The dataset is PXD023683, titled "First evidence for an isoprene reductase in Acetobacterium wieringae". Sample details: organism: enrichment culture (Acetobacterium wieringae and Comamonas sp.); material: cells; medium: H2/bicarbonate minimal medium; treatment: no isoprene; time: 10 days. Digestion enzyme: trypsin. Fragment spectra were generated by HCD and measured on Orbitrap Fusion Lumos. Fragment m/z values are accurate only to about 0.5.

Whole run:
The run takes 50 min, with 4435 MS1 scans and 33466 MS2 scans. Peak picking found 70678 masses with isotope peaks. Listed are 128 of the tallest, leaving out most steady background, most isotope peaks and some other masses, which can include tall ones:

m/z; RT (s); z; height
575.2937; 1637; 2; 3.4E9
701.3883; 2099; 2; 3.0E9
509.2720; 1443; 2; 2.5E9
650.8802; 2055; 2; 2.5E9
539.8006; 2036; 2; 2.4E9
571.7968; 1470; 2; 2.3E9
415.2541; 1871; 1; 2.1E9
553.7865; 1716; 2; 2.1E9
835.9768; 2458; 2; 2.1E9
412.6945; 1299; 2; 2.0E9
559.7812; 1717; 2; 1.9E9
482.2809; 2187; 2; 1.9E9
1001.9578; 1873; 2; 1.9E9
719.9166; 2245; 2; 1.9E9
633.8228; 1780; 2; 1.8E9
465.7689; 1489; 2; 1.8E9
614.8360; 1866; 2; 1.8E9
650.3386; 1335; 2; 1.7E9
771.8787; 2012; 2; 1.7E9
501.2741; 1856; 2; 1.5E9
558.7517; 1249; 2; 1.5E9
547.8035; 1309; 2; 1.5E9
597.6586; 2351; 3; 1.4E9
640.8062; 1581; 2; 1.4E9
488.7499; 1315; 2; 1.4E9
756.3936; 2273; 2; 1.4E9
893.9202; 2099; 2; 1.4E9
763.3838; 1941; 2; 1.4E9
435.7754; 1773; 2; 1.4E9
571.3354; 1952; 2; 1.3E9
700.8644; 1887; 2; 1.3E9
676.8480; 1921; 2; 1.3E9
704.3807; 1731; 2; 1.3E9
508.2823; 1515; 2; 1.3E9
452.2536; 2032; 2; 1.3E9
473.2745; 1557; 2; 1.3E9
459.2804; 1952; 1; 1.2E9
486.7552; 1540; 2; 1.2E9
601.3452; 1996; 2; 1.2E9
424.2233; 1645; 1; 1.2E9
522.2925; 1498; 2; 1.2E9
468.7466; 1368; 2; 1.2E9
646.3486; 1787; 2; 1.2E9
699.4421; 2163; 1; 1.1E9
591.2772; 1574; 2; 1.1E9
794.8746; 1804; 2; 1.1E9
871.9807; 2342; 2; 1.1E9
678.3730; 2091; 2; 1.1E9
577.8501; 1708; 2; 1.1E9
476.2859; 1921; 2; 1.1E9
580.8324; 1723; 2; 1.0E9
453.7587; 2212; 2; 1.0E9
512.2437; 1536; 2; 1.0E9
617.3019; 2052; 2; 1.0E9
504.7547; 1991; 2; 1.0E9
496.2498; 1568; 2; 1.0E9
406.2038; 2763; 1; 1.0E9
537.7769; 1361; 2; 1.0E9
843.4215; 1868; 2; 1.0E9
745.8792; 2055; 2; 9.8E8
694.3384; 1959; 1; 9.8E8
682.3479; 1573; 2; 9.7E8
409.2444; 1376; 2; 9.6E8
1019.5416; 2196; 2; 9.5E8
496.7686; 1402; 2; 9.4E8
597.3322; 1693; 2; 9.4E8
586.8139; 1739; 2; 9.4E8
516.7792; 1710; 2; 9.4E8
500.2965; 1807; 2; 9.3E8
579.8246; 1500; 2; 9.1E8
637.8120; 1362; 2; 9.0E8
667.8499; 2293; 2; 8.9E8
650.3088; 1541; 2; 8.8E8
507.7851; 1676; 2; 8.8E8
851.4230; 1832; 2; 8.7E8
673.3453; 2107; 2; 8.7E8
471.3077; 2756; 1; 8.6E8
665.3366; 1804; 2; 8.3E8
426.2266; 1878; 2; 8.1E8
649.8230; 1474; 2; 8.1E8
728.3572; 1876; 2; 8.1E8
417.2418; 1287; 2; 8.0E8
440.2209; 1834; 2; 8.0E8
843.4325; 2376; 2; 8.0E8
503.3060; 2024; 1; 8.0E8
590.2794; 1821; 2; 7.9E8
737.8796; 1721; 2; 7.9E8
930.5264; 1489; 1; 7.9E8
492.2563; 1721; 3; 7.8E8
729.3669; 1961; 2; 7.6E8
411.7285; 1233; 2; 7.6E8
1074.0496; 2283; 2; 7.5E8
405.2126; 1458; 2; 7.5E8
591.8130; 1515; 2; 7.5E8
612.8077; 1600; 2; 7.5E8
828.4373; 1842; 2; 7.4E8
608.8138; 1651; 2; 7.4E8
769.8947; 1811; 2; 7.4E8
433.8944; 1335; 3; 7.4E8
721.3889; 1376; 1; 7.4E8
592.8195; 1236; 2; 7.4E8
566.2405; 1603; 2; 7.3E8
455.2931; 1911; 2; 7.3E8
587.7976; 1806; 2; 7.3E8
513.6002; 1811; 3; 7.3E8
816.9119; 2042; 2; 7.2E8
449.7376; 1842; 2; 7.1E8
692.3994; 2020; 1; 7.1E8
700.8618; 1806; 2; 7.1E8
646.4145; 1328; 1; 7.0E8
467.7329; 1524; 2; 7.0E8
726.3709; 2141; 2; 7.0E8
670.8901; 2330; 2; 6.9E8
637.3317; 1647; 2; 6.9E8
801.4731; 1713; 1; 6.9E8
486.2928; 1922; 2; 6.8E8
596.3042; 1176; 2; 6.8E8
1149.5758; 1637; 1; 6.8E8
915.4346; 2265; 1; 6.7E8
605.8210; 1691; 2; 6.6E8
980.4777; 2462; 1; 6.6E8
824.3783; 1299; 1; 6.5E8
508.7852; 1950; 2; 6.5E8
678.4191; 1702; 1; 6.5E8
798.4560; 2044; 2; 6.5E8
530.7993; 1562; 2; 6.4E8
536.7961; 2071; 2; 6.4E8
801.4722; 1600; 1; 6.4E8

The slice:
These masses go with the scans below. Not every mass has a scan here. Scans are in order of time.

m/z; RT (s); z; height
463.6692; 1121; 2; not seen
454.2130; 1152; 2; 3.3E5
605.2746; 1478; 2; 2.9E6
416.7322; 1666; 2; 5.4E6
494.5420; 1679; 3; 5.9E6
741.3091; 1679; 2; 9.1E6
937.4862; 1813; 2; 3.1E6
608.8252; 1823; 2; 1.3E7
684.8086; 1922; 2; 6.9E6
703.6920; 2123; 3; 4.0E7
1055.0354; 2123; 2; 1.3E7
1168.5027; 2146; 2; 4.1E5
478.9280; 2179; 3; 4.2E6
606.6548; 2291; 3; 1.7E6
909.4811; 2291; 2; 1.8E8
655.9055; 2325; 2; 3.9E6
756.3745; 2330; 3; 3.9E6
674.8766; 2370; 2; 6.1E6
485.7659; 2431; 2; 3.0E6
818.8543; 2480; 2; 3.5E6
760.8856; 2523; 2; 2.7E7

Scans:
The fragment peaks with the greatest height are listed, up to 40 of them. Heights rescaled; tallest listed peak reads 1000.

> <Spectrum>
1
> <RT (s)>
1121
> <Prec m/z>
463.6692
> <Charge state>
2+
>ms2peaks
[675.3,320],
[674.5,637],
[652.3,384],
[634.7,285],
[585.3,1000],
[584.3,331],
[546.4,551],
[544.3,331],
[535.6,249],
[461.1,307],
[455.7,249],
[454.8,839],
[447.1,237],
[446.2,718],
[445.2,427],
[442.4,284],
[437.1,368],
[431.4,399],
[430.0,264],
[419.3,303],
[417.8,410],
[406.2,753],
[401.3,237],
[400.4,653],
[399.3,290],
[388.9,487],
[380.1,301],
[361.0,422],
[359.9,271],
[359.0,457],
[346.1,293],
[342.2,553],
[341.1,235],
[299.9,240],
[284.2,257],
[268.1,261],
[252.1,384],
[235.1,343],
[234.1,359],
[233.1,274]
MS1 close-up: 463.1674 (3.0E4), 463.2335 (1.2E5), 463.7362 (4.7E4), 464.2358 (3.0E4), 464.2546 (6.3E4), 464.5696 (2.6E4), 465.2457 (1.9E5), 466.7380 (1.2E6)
Peak identities: nothing assigned
Likeliest peptide: unidentified

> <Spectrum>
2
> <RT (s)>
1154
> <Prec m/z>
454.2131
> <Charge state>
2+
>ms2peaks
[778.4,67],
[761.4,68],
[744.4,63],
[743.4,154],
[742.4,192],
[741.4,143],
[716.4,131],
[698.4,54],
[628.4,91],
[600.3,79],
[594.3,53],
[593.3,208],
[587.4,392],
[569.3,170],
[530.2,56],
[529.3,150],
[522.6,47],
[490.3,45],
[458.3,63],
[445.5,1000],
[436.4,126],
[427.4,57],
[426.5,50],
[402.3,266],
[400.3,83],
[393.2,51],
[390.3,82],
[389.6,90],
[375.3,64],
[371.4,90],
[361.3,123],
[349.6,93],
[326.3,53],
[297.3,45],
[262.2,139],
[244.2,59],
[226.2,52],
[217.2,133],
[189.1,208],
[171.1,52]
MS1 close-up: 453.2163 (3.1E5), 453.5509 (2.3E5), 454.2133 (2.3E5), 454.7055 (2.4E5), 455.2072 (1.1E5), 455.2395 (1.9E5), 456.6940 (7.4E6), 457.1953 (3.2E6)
Peak identities: nothing assigned
Likeliest peptide: unidentified

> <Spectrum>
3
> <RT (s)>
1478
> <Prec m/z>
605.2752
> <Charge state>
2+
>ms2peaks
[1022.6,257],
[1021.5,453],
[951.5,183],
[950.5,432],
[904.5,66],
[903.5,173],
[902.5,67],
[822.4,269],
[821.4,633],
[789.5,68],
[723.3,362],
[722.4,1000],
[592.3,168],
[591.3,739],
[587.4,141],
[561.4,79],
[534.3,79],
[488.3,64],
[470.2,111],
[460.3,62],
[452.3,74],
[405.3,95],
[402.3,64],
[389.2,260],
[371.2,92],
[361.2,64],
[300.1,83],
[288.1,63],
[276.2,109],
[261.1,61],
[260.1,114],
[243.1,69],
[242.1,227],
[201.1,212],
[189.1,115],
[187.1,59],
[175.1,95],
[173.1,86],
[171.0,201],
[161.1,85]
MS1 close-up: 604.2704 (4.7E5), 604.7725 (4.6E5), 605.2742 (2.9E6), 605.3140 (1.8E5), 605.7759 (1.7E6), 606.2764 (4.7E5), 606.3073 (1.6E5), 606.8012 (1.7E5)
Peak identities: 175.1 is y1 +R; 276.2 is y2 +T; 405.3 is y3 +E; 534.3 is y4 +E; 591.3 is y5 +G; 722.4 is y6 +M; 821.4 is y7 +V; 950.5 is y8 +E; 1021.5 is y9 +A; 189.1 is b2 +ST; 260.1 is b3 +A; 389.2 is b4 +E; 488.3 is b5 +V; 402.3 is y7-18^2+; 171.0 is b2-18; 242.1 is b3-18; 371.2 is b4-18; 470.2 is b5-18; 161.1 is a2; 361.2 is a4; 460.3 is a5; 592.3 is y5 13C; 723.3 is y6 13C; 822.4 is y7 13C; 951.5 is y8 13C; 1022.6 is y9 13C
Likeliest peptide: STAEVMGEETR
Posterior probability: 99%

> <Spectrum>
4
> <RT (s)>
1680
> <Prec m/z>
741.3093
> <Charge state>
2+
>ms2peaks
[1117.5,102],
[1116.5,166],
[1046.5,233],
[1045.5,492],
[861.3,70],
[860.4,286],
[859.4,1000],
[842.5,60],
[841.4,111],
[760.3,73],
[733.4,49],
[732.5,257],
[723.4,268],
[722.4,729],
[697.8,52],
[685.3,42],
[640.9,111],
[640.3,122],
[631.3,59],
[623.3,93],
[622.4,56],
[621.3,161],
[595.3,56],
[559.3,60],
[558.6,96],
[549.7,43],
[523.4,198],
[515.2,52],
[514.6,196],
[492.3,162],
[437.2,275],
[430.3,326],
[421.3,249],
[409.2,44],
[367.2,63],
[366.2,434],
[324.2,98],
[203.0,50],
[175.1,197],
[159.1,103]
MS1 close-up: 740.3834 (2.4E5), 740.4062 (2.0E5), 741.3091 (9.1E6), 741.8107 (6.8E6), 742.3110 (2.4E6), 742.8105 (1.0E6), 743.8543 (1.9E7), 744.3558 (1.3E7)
Peak identities: 421.3 is y3 +MDR; 492.3 is y4 +A; 621.3 is y5 +E; 722.4 is y6 +T; 859.4 is y7 +H; 430.3 is y7^2+; 1045.5 is y8 +W; 523.4 is y8^2+; 1116.5 is y9 +A; 640.3 is y10^2+ +Y; 697.8 is y11^2+ +D; 203.0 is b2 +SD; 366.2 is b3 +Y; 437.2 is b4 +A; 623.3 is b5 +W; 760.3 is b6 +H; 841.4 is y7-18; 631.3 is y10-18^2+; 409.2 is a4; 595.3 is a5; 175.1 is a2 or y1; 732.5 is p-18^2+; 159.1 is immonium W; 367.2 is b3 13C; 622.4 is y5 13C; 723.4 is y6 13C; 842.5 is y7-18 13C; 860.4 is y7 13C; 1046.5 is y8 13C; 1117.5 is y9 13C
Likeliest peptide: SDYAWHTEAMDR
Posterior probability: 99%

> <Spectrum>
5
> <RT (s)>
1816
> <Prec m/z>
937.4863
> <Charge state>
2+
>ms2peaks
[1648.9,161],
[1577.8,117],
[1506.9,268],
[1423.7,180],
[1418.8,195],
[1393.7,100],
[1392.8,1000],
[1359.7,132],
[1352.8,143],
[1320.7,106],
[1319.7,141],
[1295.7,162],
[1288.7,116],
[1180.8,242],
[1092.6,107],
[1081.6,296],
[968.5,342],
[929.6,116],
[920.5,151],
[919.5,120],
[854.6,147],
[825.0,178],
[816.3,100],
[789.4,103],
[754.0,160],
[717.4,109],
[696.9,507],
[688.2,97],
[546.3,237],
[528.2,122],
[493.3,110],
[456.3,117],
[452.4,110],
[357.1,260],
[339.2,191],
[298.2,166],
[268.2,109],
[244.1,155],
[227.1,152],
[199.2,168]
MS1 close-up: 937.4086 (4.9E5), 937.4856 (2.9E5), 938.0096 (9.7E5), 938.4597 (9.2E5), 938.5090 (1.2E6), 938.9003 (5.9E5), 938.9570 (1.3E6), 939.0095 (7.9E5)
Peak identities: 1092.6 is y10; 1319.7 is y12 +VQ; 1418.8 is y13 +V; 816.3 is y15^2+ +LV; 244.1 is b2 +NE; 357.1 is b3 +L; 456.3 is b4 +V; 968.5 is b9; 493.3 is y4-17; 227.1 is b2-17; 339.2 is b3-18; 1320.7 is y12 13C
Likeliest peptide: NELVVVQGESHTALYSK
Posterior probability: 90%

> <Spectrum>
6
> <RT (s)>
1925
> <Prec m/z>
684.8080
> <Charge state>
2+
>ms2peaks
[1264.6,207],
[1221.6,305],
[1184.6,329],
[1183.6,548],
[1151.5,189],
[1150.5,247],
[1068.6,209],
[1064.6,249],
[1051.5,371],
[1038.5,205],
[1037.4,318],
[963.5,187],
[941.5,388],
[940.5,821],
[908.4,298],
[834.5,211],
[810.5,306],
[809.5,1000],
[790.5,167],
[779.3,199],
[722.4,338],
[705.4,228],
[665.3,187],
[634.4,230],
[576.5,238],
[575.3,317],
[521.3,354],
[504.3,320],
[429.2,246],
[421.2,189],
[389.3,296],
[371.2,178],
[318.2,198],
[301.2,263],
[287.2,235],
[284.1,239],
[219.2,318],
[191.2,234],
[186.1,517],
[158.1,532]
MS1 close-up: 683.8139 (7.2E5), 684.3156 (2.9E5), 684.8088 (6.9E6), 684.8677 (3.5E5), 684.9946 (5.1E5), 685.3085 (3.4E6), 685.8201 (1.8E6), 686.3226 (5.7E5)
Peak identities: 389.3 is y3 +IEK; 504.3 is y4 +D; 575.3 is y5 +A; 722.4 is y6 +F; 809.5 is y7 +S; 940.5 is y8 +M; 1068.6 is y9 +Q; 1183.6 is y10 +D; 186.1 is b2 +NA; 301.2 is b3 +D; 429.2 is b4 +Q; 371.2 is y3-18; 705.4 is y6-17; 1051.5 is y9-17; 284.1 is b3-17; 963.5 is b9-17; 158.1 is a2; 810.5 is y7 13C; 941.5 is y8 13C; 1184.6 is y10 13C
Likeliest peptide: NADQMSFADIEK
Posterior probability: 99%

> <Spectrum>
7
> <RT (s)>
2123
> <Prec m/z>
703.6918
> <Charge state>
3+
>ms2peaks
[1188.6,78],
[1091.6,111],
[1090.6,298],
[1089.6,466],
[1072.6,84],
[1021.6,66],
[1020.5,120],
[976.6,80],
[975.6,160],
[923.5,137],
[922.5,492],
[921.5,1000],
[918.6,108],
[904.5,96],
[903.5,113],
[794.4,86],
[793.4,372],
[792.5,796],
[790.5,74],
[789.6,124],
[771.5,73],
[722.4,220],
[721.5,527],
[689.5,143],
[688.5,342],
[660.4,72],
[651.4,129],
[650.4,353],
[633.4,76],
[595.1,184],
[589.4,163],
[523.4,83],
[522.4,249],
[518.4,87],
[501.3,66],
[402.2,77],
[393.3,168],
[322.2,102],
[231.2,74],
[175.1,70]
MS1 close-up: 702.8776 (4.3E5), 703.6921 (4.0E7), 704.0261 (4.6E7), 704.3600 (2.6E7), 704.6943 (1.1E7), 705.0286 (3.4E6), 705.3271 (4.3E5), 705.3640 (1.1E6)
Peak identities: 175.1 is y1 +R; 322.2 is y2 +F; 393.3 is y3 +A; 522.4 is y4 +E; 650.4 is y5 +Q; 721.5 is y6 +A; 792.5 is y7 +A; 921.5 is y8 +E; 1020.5 is y9 +V; 518.4 is b4; 589.4 is b5 +A; 688.5 is b6 +V; 789.6 is b7 +T; 918.6 is b8 +E; 975.6 is b9 +G; 1089.6 is b10 +N; 1188.6 is b11 +V; 595.1 is b11^2+; 633.4 is y5-17; 903.5 is y8-18; 501.3 is b4-17; 771.5 is b7-18; 1072.6 is b10-17; 523.4 is y4 13C; 651.4 is y5 13C; 689.5 is b6 13C; 722.4 is y6 13C; 790.5 is b7 13C; 793.4 is y7 13C; 922.5 is y8 13C; 976.6 is b9 13C; 1021.6 is y9 13C; 1090.6 is b10 13C
Likeliest peptide: KFELAVTEGNVEAAQEAFR
Posterior probability: 99%

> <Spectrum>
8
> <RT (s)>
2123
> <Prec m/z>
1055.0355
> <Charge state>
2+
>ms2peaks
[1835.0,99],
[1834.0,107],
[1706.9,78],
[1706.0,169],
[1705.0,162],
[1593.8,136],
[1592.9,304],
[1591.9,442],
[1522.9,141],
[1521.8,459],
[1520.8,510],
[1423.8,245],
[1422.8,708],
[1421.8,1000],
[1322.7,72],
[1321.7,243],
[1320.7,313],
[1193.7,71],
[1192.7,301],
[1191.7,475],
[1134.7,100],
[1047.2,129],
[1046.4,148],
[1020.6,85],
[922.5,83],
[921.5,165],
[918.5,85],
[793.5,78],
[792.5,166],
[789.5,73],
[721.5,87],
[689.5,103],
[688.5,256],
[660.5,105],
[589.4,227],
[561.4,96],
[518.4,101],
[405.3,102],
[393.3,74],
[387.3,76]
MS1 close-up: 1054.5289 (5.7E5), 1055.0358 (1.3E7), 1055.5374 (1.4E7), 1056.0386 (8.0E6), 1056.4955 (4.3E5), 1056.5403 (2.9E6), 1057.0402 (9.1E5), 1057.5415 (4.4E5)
Same neutral mass as scan 7, in a different charge state and at about the same time. Shared peaks include that scan's b6, b7, b8, y3, y6, y7, y8 and y9.
Peak identities: 393.3 is y3 +AFR; 721.5 is y6 +AQE; 792.5 is y7 +A; 921.5 is y8 +E; 1020.6 is y9 +V; 1134.7 is y10 +N; 1191.7 is y11 +G; 1320.7 is y12 +E; 1421.8 is y13 +T; 1520.8 is y14 +V; 1591.9 is y15 +A; 1705.0 is y16 +L; 1834.0 is y17 +E; 405.3 is b3 +KFE; 518.4 is b4 +L; 589.4 is b5 +A; 688.5 is b6 +V; 789.5 is b7 +T; 918.5 is b8 +E; 387.3 is b3-18; 561.4 is a5; 660.5 is a6; 1046.4 is p-18^2+; 689.5 is b6 13C; 793.5 is y7 13C; 922.5 is y8 13C; 1192.7 is y11 13C; 1321.7 is y12 13C; 1422.8 is y13 13C; 1521.8 is y14 13C; 1592.9 is y15 13C; 1706.0 is y16 13C; 1835.0 is y17 13C
Likeliest peptide: KFELAVTEGNVEAAQEAFR
Posterior probability: 99%

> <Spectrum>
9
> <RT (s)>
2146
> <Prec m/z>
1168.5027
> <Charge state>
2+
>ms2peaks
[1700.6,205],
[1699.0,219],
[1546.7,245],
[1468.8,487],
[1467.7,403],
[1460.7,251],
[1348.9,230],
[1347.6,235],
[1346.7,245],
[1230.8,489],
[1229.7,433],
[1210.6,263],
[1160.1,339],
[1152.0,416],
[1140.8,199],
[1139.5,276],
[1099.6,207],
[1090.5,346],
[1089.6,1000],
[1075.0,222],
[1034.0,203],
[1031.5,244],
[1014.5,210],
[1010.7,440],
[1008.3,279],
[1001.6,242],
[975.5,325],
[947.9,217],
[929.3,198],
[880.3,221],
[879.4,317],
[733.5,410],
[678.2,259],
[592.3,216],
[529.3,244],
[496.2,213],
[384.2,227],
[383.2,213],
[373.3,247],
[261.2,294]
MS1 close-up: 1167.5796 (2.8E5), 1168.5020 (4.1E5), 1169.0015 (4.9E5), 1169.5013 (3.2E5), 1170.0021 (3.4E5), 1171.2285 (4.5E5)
Peak identities: 261.2 is y2 +NK; 678.2 is y6; 1346.7 is y12; 1347.6 is y12 13C
Likeliest peptide: GNEQMGEMLHAMSEINESSNK
Posterior probability: 60%

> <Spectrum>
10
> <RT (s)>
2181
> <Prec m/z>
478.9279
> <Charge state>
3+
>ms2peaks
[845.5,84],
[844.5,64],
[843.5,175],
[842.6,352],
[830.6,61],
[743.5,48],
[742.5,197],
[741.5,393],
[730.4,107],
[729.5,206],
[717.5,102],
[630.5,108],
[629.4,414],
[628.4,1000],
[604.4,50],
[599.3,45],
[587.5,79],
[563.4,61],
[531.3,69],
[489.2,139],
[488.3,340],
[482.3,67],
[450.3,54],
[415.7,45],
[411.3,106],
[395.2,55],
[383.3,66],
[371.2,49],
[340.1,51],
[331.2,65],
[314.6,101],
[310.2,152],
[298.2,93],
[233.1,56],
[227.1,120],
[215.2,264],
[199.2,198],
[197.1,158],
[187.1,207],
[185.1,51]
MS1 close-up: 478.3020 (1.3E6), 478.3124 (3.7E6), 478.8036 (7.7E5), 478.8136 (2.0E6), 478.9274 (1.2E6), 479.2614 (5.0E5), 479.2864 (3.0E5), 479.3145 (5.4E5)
Peak identities: 604.4 is y5; 717.5 is y6 +L; 830.6 is y7 +L; 415.7 is y7^2+; 227.1 is b2-17; 488.3 is b4-18; 489.2 is b4-18 13C
Likeliest peptide: ENMMVLLETVKK
Posterior probability: 90%

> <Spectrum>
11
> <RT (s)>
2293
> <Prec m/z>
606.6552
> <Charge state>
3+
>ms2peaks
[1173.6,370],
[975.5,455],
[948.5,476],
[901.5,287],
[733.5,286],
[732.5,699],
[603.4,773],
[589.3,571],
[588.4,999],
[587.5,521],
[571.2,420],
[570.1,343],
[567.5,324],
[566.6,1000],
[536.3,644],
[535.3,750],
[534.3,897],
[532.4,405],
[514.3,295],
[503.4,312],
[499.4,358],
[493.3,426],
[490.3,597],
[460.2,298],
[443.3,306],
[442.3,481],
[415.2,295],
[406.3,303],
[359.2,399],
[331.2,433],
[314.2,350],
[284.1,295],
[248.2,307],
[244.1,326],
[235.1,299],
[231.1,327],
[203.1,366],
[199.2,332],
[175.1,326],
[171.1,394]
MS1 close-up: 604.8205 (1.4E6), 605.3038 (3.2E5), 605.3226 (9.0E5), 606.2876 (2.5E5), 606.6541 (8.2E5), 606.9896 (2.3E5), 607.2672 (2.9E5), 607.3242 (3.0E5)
Peak identities: 175.1 is y1 +R; 359.2 is y3 +IA; 490.3 is y4 +M; 603.4 is y5 +L; 732.5 is y6 +E; 975.5 is y8 +NE; 1173.6 is y10 +PT; 587.5 is y10^2+; 203.1 is b2 +TT; 532.4 is b5 +VMV; 284.1 is b3-18; 415.2 is b4-18; 514.3 is b5-18; 733.5 is y6 13C
Likeliest peptide: TTVMVIPTNEELMIAR
Posterior probability: 99%

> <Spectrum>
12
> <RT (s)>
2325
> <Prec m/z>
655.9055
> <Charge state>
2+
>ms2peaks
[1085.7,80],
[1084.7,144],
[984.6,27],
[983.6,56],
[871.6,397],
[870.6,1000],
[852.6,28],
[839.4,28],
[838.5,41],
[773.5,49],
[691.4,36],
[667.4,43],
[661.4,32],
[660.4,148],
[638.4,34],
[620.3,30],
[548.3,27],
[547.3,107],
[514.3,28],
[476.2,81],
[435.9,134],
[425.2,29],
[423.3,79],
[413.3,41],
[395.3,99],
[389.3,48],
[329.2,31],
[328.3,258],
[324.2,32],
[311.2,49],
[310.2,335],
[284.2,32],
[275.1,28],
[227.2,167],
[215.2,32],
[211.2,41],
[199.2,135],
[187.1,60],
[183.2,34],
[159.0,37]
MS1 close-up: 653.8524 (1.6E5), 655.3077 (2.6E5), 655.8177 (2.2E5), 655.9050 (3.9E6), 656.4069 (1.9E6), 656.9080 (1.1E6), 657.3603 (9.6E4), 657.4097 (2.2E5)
Peak identities: 275.1 is y3 +AGK; 389.3 is y5 +GG; 476.2 is y6 +S; 547.3 is y7 +A; 660.4 is y8 +I; 773.5 is y9 +I; 870.6 is y10 +P; 435.9 is y10^2+; 983.6 is y11 +I; 1084.7 is y12 +T; 227.2 is b2 +LL; 328.3 is b3 +T; 187.1 is y2-17; 852.6 is y10-18; 310.2 is b3-18; 423.3 is b4-18; 199.2 is a2; 413.3 is a4; 548.3 is y7 13C; 661.4 is y8 13C; 871.6 is y10 13C; 984.6 is y11 13C; 1085.7 is y12 13C
Likeliest peptide: LLTIPIIASGGAGK
Posterior probability: 99%

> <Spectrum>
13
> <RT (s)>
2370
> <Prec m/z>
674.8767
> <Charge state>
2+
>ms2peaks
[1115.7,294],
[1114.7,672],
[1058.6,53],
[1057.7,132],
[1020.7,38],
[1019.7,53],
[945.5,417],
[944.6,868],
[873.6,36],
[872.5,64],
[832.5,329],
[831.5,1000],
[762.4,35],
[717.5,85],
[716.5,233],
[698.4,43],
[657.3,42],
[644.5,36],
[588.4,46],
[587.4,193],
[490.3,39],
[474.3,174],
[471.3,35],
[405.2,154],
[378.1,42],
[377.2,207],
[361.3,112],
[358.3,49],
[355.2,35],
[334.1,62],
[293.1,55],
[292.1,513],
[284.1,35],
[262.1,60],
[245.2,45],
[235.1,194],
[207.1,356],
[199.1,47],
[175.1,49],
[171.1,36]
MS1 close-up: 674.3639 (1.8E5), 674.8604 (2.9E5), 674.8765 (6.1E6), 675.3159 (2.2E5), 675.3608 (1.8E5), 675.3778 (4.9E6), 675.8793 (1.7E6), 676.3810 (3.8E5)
Peak identities: 175.1 is y1 +R; 262.1 is y2 +S; 361.3 is y3 +V; 474.3 is y4 +I; 587.4 is y5 +I; 716.5 is y6 +E; 831.5 is y7 +D; 944.6 is y8 +I; 1057.7 is y9 +L; 1114.7 is y10 +G; 235.1 is b2 +AY; 292.1 is b3 +G; 405.2 is b4 +L; 762.4 is b7 +IDE; 245.2 is y2-17; 698.4 is y6-18; 207.1 is a2; 377.2 is a4; 490.3 is a5; 588.4 is y5 13C; 717.5 is y6 13C; 832.5 is y7 13C; 945.5 is y8 13C; 1058.6 is y9 13C; 1115.7 is y10 13C
Likeliest peptide: AYGLIDEIIVSR
Posterior probability: 99%

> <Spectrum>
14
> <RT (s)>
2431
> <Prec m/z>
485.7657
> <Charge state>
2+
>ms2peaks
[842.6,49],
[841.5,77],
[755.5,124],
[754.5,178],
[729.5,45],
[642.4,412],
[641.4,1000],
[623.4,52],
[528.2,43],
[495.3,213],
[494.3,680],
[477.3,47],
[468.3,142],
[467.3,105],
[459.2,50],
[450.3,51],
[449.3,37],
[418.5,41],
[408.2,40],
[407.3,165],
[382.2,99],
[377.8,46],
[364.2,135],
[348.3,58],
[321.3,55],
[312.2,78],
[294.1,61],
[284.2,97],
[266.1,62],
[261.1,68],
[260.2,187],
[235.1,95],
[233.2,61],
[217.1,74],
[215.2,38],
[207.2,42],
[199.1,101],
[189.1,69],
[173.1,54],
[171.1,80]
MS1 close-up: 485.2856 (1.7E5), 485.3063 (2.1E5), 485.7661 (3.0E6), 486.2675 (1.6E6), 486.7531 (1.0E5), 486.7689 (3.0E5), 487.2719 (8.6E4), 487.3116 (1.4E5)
Peak identities: 260.2 is y2 +LK; 407.3 is y3 +F; 494.3 is y4 +S; 641.4 is y5 +F; 321.3 is y5^2+; 754.5 is y6 +I; 377.8 is y6^2+; 841.5 is y7 +S; 217.1 is b2 +ES; 623.4 is y5-18; 199.1 is b2-18; 312.2 is b3-18; 459.2 is b4-18; 189.1 is a2; 449.3 is a4; 408.2 is y3 13C; 495.3 is y4 13C; 642.4 is y5 13C; 842.6 is y7 13C
Likeliest peptide: ESIFSFLK
Posterior probability: 99%

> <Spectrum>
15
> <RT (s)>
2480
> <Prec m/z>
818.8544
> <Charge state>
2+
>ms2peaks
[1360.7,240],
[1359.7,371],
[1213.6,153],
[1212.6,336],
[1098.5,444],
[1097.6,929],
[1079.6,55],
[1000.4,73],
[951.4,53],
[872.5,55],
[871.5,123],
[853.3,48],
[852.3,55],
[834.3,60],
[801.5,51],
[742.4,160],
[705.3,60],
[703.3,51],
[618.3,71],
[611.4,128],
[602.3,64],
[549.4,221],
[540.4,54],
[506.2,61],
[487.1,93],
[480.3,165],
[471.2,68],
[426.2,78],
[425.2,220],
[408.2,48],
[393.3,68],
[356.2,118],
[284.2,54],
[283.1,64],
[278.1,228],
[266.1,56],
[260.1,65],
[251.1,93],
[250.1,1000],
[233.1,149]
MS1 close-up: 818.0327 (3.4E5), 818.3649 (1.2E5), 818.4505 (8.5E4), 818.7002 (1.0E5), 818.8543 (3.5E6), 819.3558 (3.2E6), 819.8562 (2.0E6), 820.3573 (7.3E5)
Peak identities: 393.3 is y3 +FVK; 480.3 is y4 +S; 611.4 is y5 +M; 742.4 is y6 +M; 871.5 is y7 +E; 1000.4 is y8 +E; 1097.6 is y9 +P; 549.4 is y9^2+; 1212.6 is y10 +D; 1359.7 is y11 +F; 278.1 is b2 +NY; 425.2 is b3 +F; 1079.6 is y9-18; 260.1 is b2-18; 408.2 is b3-17; 250.1 is a2; 426.2 is b3 13C; 872.5 is y7 13C; 1098.5 is y9 13C; 1213.6 is y10 13C; 1360.7 is y11 13C
Likeliest peptide: NYFDPEEMMSFVK
Posterior probability: 99%

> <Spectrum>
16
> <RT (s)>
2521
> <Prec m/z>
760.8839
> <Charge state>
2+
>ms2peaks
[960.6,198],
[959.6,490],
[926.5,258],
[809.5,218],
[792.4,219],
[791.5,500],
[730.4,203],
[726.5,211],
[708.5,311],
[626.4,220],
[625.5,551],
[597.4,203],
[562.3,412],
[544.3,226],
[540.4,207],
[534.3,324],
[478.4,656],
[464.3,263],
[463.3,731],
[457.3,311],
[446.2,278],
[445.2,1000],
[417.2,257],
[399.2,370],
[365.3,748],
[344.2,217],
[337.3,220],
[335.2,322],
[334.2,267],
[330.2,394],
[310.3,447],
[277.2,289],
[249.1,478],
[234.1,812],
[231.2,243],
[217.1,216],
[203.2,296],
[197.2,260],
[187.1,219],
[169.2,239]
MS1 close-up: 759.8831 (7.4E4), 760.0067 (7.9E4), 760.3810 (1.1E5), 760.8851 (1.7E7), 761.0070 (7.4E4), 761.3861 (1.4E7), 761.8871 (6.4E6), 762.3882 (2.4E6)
Peak identities: 234.1 is y2 +TN; 335.2 is y3 +T; 791.5 is y7; 959.6 is y9 +PA; 277.2 is b2 +EF; 463.3 is b4 +AD; 562.3 is b5 +V; 730.4 is b7 +PA; 926.5 is b9 +PV; 217.1 is y2-17; 330.2 is b3-18; 445.2 is b4-18; 544.3 is b5-18; 249.1 is a2; 534.3 is a5; 446.2 is b4-18 13C; 792.4 is y7 13C; 960.6 is y9 13C
Likeliest peptide: EFADVPAPVLFTTN
Posterior probability: 99%

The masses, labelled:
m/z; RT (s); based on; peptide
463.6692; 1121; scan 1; no label
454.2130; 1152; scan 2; no label
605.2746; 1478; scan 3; STAEVMGEETR
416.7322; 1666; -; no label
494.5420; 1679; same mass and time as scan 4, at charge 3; SDYAWHTEAMDR
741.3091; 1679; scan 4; SDYAWHTEAMDR
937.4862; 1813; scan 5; NELVVVQGESHTALYSK
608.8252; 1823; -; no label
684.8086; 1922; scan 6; NADQMSFADIEK
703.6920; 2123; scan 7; KFELAVTEGNVEAAQEAFR
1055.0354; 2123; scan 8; KFELAVTEGNVEAAQEAFR
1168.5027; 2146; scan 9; GNEQMGEMLHAMSEINESSNK (uncertain)
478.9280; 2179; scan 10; ENMMVLLETVKK
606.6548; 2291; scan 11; TTVMVIPTNEELMIAR
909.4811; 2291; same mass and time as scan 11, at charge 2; TTVMVIPTNEELMIAR
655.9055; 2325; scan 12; LLTIPIIASGGAGK
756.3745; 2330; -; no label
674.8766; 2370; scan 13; AYGLIDEIIVSR
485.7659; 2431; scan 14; ESIFSFLK
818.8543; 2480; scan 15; NYFDPEEMMSFVK
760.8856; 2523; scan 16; EFADVPAPVLFTTN